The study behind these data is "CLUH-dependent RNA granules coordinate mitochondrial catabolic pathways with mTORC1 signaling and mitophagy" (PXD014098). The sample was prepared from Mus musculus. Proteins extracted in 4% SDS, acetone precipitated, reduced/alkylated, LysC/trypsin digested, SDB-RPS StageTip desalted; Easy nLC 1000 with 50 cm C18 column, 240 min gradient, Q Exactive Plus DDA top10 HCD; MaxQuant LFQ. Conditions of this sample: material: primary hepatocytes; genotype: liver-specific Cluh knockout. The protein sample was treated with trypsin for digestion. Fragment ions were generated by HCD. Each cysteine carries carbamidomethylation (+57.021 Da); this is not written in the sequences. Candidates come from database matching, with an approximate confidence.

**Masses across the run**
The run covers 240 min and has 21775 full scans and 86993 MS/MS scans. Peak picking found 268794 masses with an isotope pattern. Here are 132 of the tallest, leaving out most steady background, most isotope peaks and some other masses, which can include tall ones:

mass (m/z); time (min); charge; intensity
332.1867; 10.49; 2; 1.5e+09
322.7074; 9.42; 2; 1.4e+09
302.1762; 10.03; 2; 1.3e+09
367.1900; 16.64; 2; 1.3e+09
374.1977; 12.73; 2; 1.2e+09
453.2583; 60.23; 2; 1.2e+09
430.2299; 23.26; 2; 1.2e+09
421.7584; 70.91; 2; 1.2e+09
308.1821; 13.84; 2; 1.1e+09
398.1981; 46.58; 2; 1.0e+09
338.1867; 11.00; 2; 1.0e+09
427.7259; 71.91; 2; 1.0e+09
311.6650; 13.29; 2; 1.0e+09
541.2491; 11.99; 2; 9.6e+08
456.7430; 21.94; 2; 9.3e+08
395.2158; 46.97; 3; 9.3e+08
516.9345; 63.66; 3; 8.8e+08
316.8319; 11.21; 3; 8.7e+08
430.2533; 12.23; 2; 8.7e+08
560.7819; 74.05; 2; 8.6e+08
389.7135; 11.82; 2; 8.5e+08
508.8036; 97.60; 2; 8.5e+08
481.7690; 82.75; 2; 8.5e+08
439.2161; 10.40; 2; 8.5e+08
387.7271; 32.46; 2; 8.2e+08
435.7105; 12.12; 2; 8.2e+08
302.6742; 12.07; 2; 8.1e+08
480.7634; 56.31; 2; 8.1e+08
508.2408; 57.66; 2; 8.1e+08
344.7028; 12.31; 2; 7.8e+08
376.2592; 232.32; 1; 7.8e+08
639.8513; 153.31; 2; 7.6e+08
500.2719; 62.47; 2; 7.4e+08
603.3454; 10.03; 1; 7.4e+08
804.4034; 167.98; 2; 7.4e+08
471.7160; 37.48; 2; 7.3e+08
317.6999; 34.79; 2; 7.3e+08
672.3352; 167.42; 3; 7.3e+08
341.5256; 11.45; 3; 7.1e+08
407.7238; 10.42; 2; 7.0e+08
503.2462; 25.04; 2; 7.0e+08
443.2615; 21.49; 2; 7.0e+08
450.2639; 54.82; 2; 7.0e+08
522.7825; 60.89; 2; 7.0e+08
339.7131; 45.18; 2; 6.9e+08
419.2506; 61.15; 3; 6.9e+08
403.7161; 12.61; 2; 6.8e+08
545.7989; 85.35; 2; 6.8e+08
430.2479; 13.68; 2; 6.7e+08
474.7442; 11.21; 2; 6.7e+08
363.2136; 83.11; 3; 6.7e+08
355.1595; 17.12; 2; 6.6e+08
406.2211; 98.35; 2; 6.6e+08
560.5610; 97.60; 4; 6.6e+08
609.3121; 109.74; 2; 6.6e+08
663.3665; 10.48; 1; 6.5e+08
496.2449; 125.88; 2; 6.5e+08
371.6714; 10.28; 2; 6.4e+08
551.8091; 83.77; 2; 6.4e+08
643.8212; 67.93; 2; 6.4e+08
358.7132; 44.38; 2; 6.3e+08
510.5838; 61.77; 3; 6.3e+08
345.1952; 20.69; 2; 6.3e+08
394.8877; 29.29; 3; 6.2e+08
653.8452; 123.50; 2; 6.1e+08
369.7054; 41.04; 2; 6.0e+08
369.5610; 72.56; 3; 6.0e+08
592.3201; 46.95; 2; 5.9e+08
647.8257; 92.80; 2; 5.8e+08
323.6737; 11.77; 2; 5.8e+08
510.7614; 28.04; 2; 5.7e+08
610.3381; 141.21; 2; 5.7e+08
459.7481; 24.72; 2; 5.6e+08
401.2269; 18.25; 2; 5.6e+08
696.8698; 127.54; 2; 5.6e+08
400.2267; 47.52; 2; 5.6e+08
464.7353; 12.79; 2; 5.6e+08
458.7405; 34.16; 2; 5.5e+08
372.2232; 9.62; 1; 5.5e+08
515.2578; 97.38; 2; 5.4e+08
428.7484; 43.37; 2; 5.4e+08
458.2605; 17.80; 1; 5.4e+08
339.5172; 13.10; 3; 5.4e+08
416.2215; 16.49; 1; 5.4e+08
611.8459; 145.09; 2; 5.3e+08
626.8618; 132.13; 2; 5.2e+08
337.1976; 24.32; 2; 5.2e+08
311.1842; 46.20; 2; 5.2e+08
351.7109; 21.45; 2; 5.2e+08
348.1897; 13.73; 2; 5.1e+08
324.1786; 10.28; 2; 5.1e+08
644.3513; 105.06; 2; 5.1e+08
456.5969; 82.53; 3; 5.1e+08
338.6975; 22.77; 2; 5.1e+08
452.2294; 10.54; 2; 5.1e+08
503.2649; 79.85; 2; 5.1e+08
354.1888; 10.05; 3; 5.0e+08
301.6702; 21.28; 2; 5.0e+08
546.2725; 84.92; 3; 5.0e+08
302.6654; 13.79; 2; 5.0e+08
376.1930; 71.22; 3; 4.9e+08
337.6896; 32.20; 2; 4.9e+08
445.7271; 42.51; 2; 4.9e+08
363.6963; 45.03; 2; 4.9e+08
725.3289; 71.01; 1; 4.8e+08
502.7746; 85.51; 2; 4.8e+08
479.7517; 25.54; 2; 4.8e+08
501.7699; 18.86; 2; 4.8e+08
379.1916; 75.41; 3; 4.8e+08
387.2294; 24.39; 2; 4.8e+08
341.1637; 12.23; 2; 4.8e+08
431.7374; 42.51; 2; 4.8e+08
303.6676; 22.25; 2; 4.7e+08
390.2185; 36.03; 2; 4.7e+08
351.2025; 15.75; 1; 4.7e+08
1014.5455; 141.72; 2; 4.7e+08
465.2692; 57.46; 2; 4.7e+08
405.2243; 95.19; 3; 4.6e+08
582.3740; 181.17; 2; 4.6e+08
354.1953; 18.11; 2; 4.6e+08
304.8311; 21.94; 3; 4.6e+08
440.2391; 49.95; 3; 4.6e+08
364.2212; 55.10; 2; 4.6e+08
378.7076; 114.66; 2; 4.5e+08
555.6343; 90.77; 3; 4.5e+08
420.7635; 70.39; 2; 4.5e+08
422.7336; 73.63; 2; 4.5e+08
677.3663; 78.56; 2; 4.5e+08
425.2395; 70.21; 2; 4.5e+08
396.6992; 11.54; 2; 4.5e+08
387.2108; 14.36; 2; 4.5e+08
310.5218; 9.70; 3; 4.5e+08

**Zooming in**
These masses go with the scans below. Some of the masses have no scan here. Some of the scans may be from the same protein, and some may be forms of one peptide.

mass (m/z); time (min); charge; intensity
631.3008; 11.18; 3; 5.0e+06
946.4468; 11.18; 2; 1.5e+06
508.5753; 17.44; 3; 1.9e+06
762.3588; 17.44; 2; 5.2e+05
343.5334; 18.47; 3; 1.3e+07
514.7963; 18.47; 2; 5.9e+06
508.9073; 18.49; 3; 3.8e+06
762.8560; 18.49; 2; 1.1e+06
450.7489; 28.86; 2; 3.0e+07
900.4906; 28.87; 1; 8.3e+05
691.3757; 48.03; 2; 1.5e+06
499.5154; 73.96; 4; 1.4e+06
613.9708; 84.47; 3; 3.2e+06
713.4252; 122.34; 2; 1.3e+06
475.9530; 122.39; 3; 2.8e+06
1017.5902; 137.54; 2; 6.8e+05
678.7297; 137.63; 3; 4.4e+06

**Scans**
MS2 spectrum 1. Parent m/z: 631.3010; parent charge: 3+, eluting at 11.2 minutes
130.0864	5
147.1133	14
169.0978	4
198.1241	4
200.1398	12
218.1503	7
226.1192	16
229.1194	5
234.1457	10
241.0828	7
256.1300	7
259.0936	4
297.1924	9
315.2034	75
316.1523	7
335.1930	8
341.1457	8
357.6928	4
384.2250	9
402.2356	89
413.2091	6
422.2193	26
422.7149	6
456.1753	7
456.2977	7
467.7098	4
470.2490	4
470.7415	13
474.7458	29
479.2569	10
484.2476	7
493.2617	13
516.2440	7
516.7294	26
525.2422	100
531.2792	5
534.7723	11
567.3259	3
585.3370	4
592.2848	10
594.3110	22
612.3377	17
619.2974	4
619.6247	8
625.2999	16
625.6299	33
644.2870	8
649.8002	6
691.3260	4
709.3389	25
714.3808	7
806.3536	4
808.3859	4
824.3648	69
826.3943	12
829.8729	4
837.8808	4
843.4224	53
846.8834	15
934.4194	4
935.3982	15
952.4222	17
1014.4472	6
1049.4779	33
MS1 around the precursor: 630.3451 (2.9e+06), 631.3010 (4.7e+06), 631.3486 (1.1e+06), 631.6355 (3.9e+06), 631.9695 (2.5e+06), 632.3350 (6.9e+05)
Call: AKKQEEEPQDDTASTSK
Est. probability: 99%
Source protein: Nucleolar RNA helicase 2 (Ddx21, Q9JIK5)
Identified fragments:
- y1, 147.1133
- y2, 234.1457
- y3, 335.1930
- y5, 493.2617
- y6, 594.3110
- y7, 709.3389
- y8, 824.3648
- y9, 952.4222
- y10, 1049.4779
- y10++, 525.2422
- y15++, 846.8834
- b2, 200.1398
- b4, 456.2977
- b5, 585.3370
- b6, 714.3808
- b6++, 357.6928
- b7, 843.4224
- b8++, 470.7415
- b9++, 534.7723
- b10++, 592.2848
- b11++, 649.8002
- b15++, 829.8729
- y1-NH3, 130.0864
- y7-H2O, 691.3260
- y8-H2O, 806.3536
- y9-H2O, 934.4194
- y9-NH3, 935.3982
- y9-H2O++, 467.7098
- y10-NH3++, 516.7294
- y15-H2O++, 837.8808
- b5-H2O, 567.3259
- b7-NH3, 826.3943
- b7-H2O++, 413.2091
- p-H2O+++, 625.2999
- p-NH3+++, 625.6299
- internal-PQ-CO, 198.1241
- internal-PQ, 226.1192
- internal-EE-H2O, 241.0828
- internal-EE, 259.0936
- internal-PQD, 341.1457
- internal-PQDD, 456.1753

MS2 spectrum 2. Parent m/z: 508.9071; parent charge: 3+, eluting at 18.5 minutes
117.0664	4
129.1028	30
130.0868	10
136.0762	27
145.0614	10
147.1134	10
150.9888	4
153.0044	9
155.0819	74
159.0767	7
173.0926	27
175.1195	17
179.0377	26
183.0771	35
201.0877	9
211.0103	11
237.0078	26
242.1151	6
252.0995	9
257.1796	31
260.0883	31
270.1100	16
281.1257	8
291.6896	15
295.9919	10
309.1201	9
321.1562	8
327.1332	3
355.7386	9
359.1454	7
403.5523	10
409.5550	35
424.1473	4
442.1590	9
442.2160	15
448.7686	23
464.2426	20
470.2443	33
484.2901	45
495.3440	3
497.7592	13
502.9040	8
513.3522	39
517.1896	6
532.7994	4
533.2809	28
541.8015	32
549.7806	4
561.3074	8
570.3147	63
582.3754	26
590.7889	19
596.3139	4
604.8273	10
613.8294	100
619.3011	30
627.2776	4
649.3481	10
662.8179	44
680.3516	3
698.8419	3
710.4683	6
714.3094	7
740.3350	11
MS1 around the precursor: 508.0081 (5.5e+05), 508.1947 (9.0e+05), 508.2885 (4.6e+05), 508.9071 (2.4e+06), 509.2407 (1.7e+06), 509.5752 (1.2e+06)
Call: EASGDAGEKS[+79.9663]PRLK
Est. probability: 99%
Source protein: Nucleolar RNA helicase 2 (Ddx21, Q9JIK5)
Identified fragments:
- y1, 147.1134
- y4, 513.3522
- y4++, 257.1796
- y5, 680.3516
- y8++, 497.7592
- y9++, 533.2809
- y10++, 590.7889
- y11++, 619.3011
- y12++, 662.8179
- y12+++, 442.2160
- b2, 201.0877
- y1-H2O, 129.1028
- y1-NH3, 130.0868
- y4-H2O, 495.3440
- y5-H3PO4, 582.3754
- y5-H3PO4++, 291.6896
- y6-H3PO4, 710.4683
- y6-H3PO4++, 355.7386
- y8-H3PO4++, 448.7686
- y9-H3PO4++, 484.2901
- y10-H3PO4++, 541.8015
- y11-H3PO4++, 570.3147
- y12-H3PO4++, 613.8294
- y13-H3PO4++, 649.3481
- b2-H2O, 183.0771
- b3-H2O, 270.1100
- b4-H2O, 327.1332
- b5-H2O, 442.1590
- a2, 173.0926
- p-H2O+++, 502.9040
- internal-SG-CO, 117.0664
- internal-SG, 145.0614
- internal-AS, 159.0767
- internal-SGD, 260.0883

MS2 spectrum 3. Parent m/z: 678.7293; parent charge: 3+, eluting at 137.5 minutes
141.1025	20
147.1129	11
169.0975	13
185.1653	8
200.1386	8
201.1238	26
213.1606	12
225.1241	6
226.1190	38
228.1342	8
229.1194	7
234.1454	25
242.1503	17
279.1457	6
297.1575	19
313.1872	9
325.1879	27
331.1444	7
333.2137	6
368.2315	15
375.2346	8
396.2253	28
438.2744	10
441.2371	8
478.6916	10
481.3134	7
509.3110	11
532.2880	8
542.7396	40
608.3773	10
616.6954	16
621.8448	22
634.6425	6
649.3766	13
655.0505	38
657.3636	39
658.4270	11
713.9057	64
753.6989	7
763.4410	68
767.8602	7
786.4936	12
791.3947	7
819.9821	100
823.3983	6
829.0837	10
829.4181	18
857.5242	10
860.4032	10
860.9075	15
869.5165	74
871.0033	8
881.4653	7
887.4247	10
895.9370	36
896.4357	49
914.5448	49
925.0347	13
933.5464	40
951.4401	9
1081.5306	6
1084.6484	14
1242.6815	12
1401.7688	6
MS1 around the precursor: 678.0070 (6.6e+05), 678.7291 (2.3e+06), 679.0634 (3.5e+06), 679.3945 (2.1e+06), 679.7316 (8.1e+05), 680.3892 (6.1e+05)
Call: APQVLVLAPTRELANQVSK
Est. probability: 99%
Source protein: Nucleolar RNA helicase 2 (Ddx21, Q9JIK5)
Identified fragments:
- y1, 147.1129
- y2, 234.1454
- y3, 333.2137
- y11, 1242.6815
- y11++, 621.8448
- y12++, 657.3636
- y13++, 713.9057
- y14++, 763.4410
- y15++, 819.9821
- y16++, 869.5165
- y17++, 933.5464
- y18+++, 655.0505
- b2, 169.0975
- b3, 297.1575
- b4, 396.2253
- b5, 509.3110
- b6, 608.3773
- y17-NH3++, 925.0347
- b3-H2O, 279.1457
- a2, 141.1025
- a4, 368.2315
- a5, 481.3134
- internal-VL-CO, 185.1653
- internal-QV-CO, 200.1386
- internal-VL, 213.1606
- internal-PQ, 226.1190
- internal-QV, 228.1342
- internal-PQV, 325.1879
- internal-PQVL, 438.2744

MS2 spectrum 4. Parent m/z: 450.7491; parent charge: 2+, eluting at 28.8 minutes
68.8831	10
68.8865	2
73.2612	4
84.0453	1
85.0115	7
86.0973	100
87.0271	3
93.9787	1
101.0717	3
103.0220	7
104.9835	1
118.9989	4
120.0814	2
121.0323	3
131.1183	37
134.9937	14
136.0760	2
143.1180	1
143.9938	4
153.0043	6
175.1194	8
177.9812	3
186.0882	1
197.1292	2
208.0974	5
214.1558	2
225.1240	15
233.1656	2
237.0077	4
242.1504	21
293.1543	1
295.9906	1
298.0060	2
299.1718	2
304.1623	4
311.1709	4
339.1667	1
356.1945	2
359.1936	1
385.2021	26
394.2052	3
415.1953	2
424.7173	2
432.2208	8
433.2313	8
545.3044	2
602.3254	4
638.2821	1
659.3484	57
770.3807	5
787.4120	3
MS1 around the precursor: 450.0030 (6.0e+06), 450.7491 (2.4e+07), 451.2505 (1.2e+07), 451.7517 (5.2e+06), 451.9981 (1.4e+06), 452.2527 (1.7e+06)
Call: LQGGLQER
Est. probability: 99%
Source protein: Nucleolar RNA helicase 2 (Ddx21, Q9JIK5)
Identified fragments:
- y1, 175.1194
- y2, 304.1623
- y3, 432.2208
- y4, 545.3044
- y5, 602.3254
- y6, 659.3484
- y7, 787.4120
- y7++, 394.2052
- b2, 242.1504
- b3, 299.1718
- b4, 356.1945
- y3-NH3, 415.1953
- y5-NH3++, 293.1543
- y7-NH3, 770.3807
- y7-H2O++, 385.2021
- b2-NH3, 225.1240
- b4-NH3, 339.1667
- a2, 214.1558
- internal-QG, 186.0882
- immonium E-H2O, 84.0453
- immonium L/I, 86.0973
- immonium Q, 101.0717

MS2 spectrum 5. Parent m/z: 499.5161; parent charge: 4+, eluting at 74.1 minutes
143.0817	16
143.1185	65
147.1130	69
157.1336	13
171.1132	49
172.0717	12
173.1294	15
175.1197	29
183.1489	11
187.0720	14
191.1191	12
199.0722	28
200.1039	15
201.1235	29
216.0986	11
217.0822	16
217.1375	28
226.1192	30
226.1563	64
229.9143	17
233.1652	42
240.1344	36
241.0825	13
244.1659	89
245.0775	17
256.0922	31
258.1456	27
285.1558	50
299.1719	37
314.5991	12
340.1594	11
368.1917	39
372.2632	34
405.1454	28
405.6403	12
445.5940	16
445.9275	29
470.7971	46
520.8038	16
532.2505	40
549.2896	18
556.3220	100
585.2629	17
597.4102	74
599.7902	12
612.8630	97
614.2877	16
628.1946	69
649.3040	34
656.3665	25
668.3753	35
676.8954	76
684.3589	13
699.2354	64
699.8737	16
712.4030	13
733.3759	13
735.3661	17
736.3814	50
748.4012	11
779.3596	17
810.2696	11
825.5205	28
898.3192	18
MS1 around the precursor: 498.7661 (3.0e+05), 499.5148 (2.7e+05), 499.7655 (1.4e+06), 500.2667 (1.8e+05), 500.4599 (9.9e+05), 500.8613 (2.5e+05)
Call: NGLSQPSEEEVDIPKPKK
Est. probability: 99%
Source protein: Nucleolar RNA helicase 2 (Ddx21, Q9JIK5)
Identified fragments:
- y1, 147.1130
- y3, 372.2632
- y5, 597.4102
- y7, 825.5205
- y11++, 656.3665
- y12++, 699.8737
- y13++, 748.4012
- b2, 172.0717
- b3, 285.1558

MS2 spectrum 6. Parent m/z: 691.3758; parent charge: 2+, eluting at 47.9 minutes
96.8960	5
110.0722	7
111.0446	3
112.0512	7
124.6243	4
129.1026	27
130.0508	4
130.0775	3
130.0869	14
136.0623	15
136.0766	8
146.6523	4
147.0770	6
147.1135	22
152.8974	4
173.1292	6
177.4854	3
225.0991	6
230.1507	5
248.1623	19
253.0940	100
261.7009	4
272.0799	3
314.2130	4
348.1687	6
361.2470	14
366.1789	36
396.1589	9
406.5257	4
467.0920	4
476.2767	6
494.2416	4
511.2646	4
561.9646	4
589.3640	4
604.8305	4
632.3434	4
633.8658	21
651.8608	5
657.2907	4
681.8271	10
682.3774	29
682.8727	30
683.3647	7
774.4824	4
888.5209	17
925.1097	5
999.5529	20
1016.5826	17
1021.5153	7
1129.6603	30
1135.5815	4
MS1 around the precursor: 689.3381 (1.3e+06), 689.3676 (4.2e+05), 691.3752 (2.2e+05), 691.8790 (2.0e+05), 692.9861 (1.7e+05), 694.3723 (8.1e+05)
Call: DHLQNGKLDLTK
Est. probability: 99%
Source protein: Nucleolar RNA helicase 2 (Ddx21, Q9JIK5)
Identified fragments:
- y1, 147.1135
- y2, 248.1623
- y3, 361.2470
- y4, 476.2767
- y5, 589.3640
- y7, 774.4824
- y8, 888.5209
- y9, 1016.5826
- y10, 1129.6603
- y11++, 633.8658
- b2, 253.0940
- b3, 366.1789
- b4, 494.2416
- b9, 1021.5153
- b9++, 511.2646
- y1-H2O, 129.1026
- y1-NH3, 130.0869
- y2-H2O, 230.1507
- y9-NH3, 999.5529
- b3-H2O, 348.1687
- a2, 225.0991
- p-H2O++, 682.3774
- p-NH3++, 682.8727
- immonium H, 110.0722

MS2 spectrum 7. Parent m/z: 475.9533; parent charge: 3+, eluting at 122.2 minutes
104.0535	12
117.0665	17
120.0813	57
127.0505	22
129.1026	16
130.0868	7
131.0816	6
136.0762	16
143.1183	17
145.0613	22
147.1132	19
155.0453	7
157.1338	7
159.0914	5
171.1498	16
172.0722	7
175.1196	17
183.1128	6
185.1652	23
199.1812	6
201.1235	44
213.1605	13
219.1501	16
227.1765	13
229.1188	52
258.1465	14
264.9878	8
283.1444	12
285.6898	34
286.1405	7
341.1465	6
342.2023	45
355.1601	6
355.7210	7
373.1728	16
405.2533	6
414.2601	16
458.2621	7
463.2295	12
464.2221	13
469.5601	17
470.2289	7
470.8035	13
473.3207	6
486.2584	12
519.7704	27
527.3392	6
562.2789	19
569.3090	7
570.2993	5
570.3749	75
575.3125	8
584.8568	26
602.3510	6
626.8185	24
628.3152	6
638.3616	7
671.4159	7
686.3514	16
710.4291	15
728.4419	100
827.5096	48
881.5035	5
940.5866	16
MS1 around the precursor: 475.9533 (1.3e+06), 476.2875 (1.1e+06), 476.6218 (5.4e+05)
Call: SGIDILVGTPGRIK
Est. probability: 99%
Source protein: Nucleolar RNA helicase 2 (Ddx21, Q9JIK5)
Identified fragments:
- y1, 147.1132
- y4, 473.3207
- y5, 570.3749
- y5++, 285.6898
- y6, 671.4159
- y7, 728.4419
- y8, 827.5096
- y8++, 414.2601
- y9, 940.5866
- y9++, 470.8035
- y10++, 527.3392
- y11++, 584.8568
- b2, 145.0613
- b3, 258.1465
- b4, 373.1728
- b5, 486.2584
- y1-H2O, 129.1026
- y1-NH3, 130.0868
- y7-H2O, 710.4291
- y7-H2O++, 355.7210
- y8-H2O++, 405.2533
- b2-H2O, 127.0505
- b4-H2O, 355.1601
- b12-NH3++, 575.3125
- a2, 117.0665
- a5, 458.2621
- internal-LV-CO, 185.1652
- internal-IL-CO, 199.1812
- internal-ID-CO, 201.1235
- internal-LV, 213.1605
- internal-IL, 227.1765
- internal-ID, 229.1188
- internal-GID, 286.1405
- internal-IDI, 342.2023

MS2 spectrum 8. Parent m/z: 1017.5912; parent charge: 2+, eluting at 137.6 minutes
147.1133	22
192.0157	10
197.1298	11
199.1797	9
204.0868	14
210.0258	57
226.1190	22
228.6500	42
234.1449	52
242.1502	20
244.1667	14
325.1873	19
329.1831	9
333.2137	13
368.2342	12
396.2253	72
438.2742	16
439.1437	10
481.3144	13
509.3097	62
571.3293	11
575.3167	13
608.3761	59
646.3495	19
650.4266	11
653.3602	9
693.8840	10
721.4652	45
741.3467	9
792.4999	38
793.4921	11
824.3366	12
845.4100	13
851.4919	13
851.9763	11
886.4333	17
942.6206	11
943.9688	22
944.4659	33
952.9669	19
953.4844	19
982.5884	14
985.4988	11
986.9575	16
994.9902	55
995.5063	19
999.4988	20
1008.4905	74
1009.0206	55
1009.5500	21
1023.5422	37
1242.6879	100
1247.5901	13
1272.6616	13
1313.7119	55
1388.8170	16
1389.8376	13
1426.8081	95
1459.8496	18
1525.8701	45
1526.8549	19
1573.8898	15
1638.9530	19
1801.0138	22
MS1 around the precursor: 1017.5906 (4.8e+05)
The same neutral mass as scan 3, in a different charge state and at about the same time. The peaks in common include scan 3's b4, b5, b6, y1, y2, y3 and y11.
Call: APQVLVLAPTRELANQVSK
Est. probability: 99%
Source protein: Nucleolar RNA helicase 2 (Ddx21, Q9JIK5)
Identified fragments:
- y1, 147.1133
- y2, 234.1449
- y3, 333.2137
- y5, 575.3167
- y6, 646.3495
- y11, 1242.6879
- y12, 1313.7119
- y13, 1426.8081
- y14, 1525.8701
- y15, 1638.9530
- b4, 396.2253
- b5, 509.3097
- b6, 608.3761
- b7, 721.4652
- b8, 792.4999
- b13, 1388.8170
- b14, 1459.8496
- b15, 1573.8898
- b16++, 851.4919
- b17, 1801.0138
- a5, 481.3144
- internal-PQ, 226.1190
- internal-PQV, 325.1873
- internal-PQVL, 438.2742
- internal-PQVLVL, 650.4266

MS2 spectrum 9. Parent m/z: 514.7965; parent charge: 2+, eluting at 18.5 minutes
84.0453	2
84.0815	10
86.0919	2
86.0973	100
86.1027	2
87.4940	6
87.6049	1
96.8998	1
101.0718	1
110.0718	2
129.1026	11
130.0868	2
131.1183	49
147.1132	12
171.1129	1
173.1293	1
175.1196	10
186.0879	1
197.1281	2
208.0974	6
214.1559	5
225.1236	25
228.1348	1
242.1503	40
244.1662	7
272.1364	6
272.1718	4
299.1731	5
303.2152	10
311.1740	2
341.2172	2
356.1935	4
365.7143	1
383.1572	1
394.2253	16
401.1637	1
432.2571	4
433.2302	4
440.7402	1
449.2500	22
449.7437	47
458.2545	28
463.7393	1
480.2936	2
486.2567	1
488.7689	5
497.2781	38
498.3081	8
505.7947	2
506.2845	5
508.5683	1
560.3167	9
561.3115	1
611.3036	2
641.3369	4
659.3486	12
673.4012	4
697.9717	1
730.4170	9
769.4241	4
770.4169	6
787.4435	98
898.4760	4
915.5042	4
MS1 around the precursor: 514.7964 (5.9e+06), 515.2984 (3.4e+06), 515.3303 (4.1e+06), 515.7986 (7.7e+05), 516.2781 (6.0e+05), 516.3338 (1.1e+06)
Compared with scan 4, this peptide measures about 128.09 Da heavier. Shared peaks include that scan's b2, b3 and b4. Shifted by that mass: that scan's y1 to 303.2152 (y2 here), y2 to 432.2571 (y3 here), y3 to 560.3167 (y4 here), y4 to 673.4012 (y5 here), y5 to 730.4170 (y6 here).
Call: LQGGLQERK
Est. probability: 99%
Source protein: Nucleolar RNA helicase 2 (Ddx21, Q9JIK5)
Identified fragments:
- y1, 147.1132
- y2, 303.2152
- y3, 432.2571
- y4, 560.3167
- y5, 673.4012
- y6, 730.4170
- y6++, 365.7143
- y7, 787.4435
- y7++, 394.2253
- y8, 915.5042
- y8++, 458.2545
- b2, 242.1503
- b3, 299.1731
- b4, 356.1935
- y1-H2O, 129.1026
- y1-NH3, 130.0868
- y7-NH3, 770.4169
- y8-NH3, 898.4760
- y8-H2O++, 449.2500
- y8-NH3++, 449.7437
- b2-NH3, 225.1236
- b8-NH3++, 433.2302
- a2, 214.1559
- p-H2O++, 505.7947
- p-NH3++, 506.2845
- internal-GL, 171.1129
- internal-QG, 186.0879
- internal-GGL, 228.1348
- immonium E-H2O, 84.0453
- immonium K-NH3, 84.0815
- immonium L/I, 86.0973
- immonium Q, 101.0718

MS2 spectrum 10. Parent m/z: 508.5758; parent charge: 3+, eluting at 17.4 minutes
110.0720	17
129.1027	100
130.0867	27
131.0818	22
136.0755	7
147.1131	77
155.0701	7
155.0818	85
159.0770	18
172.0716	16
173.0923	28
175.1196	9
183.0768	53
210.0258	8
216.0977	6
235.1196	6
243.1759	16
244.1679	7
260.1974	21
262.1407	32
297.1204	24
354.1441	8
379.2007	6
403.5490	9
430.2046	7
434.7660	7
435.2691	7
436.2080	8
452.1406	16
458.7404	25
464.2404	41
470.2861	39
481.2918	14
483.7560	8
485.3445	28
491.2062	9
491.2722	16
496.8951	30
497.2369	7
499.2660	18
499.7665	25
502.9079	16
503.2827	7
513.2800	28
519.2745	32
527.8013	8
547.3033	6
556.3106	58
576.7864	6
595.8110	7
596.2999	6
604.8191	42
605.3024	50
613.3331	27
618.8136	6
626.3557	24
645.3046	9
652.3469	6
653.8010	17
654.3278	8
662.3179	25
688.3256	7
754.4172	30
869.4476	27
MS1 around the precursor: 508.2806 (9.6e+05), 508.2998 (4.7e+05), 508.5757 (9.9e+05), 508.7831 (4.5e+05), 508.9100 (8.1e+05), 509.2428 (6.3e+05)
Call: EANGDAGEKS[+79.9663]PKLK
Est. probability: 98%
Source protein: Nucleolar RNA helicase 2 (Ddx21, Q9JIK5)
Identified fragments:
- y1, 147.1131
- y2, 260.1974
- y4, 485.3445
- y4++, 243.1759
- y5, 652.3469
- y8++, 483.7560
- y9++, 519.2745
- y10++, 576.7864
- y11++, 605.3024
- y12++, 662.3179
- y1-H2O, 129.1027
- y1-NH3, 130.0867
- y8-H3PO4++, 434.7660
- y9-H3PO4++, 470.2861
- y10-H3PO4++, 527.8013
- y11-H3PO4++, 556.3106
- y11-H2O++, 596.2999
- y12-H3PO4++, 613.3331
- y12-NH3++, 653.8010
- b2-H2O, 183.0768
- b3-H2O, 297.1204
- b4-H2O, 354.1441
- a2, 173.0923
- p-NH3+++, 502.9079
- internal-NG, 172.0716
- y8-H3PO4++ M+1, 435.2691

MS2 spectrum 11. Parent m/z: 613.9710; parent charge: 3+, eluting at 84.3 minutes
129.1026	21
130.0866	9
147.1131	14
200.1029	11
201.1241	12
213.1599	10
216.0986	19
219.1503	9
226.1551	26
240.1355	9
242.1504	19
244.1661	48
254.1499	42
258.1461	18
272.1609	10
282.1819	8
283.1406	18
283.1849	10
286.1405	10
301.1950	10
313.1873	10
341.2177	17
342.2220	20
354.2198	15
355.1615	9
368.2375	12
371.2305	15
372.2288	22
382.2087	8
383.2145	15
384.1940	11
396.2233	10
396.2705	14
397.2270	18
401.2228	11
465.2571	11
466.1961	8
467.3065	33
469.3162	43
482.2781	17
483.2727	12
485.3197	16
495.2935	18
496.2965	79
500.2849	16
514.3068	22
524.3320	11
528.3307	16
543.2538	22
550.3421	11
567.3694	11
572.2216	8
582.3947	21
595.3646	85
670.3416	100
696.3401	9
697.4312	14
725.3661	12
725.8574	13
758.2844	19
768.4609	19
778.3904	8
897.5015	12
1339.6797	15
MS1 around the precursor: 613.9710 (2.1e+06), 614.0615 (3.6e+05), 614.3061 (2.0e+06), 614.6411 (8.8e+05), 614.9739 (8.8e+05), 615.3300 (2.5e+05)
Call: N[+0.9840]GLSQPSEEEADIPKPK
Est. probability: 95%
Source protein: Nucleolar RNA helicase 2 (Ddx21, Q9JIK5)
Identified fragments:
- y1, 147.1131
- y2, 244.1661
- y4, 469.3162
- y5, 582.3947
- y6, 697.4312
- y7, 768.4609
- y8, 897.5015
- y12, 1339.6797
- y12++, 670.3416
- b3, 286.1405
- y1-H2O, 129.1026
- y1-NH3, 130.0866
- y2-H2O, 226.1551
- y5-NH3++, 283.1849
- y13-H2O++, 725.3661
- y13-NH3++, 725.8574
- b4-H2O, 355.1615
- a3, 258.1461
- internal-PSEEE, 572.2216

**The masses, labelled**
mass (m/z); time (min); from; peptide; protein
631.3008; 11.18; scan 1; AKKQEEEPQDDTASTSK; Ddx21
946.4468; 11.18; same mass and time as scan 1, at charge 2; AKKQEEEPQDDTASTSK; Ddx21
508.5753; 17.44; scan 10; EANGDAGEKS[+79.9663]PKLK; Ddx21
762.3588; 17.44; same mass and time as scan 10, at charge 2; EANGDAGEKS[+79.9663]PKLK; Ddx21
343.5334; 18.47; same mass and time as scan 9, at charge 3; LQGGLQERK; Ddx21
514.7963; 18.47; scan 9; LQGGLQERK; Ddx21
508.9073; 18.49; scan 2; EASGDAGEKS[+79.9663]PRLK; Ddx21
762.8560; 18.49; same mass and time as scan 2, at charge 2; EASGDAGEKS[+79.9663]PRLK; Ddx21
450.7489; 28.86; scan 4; LQGGLQER; Ddx21
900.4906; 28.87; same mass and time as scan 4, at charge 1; LQGGLQER; Ddx21
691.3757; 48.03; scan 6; DHLQNGKLDLTK; Ddx21
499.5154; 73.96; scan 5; NGLSQPSEEEVDIPKPKK; Ddx21
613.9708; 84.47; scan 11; N[+0.9840]GLSQPSEEEADIPKPK; Ddx21
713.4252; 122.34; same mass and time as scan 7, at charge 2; SGIDILVGTPGRIK; Ddx21
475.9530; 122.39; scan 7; SGIDILVGTPGRIK; Ddx21
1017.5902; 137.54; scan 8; APQVLVLAPTRELANQVSK; Ddx21
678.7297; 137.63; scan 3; APQVLVLAPTRELANQVSK; Ddx21

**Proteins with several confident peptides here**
- Scans 1, 2, 3, 4, 5, 6, 7, 8, 9, 10 and 11: 10 peptides of Nucleolar RNA helicase 2 (Ddx21, Q9JIK5). These scans cover residues 76-92, 135-165, 186-203, 209-222, 320-328, 332-350 and 379-404 of its 851 residues.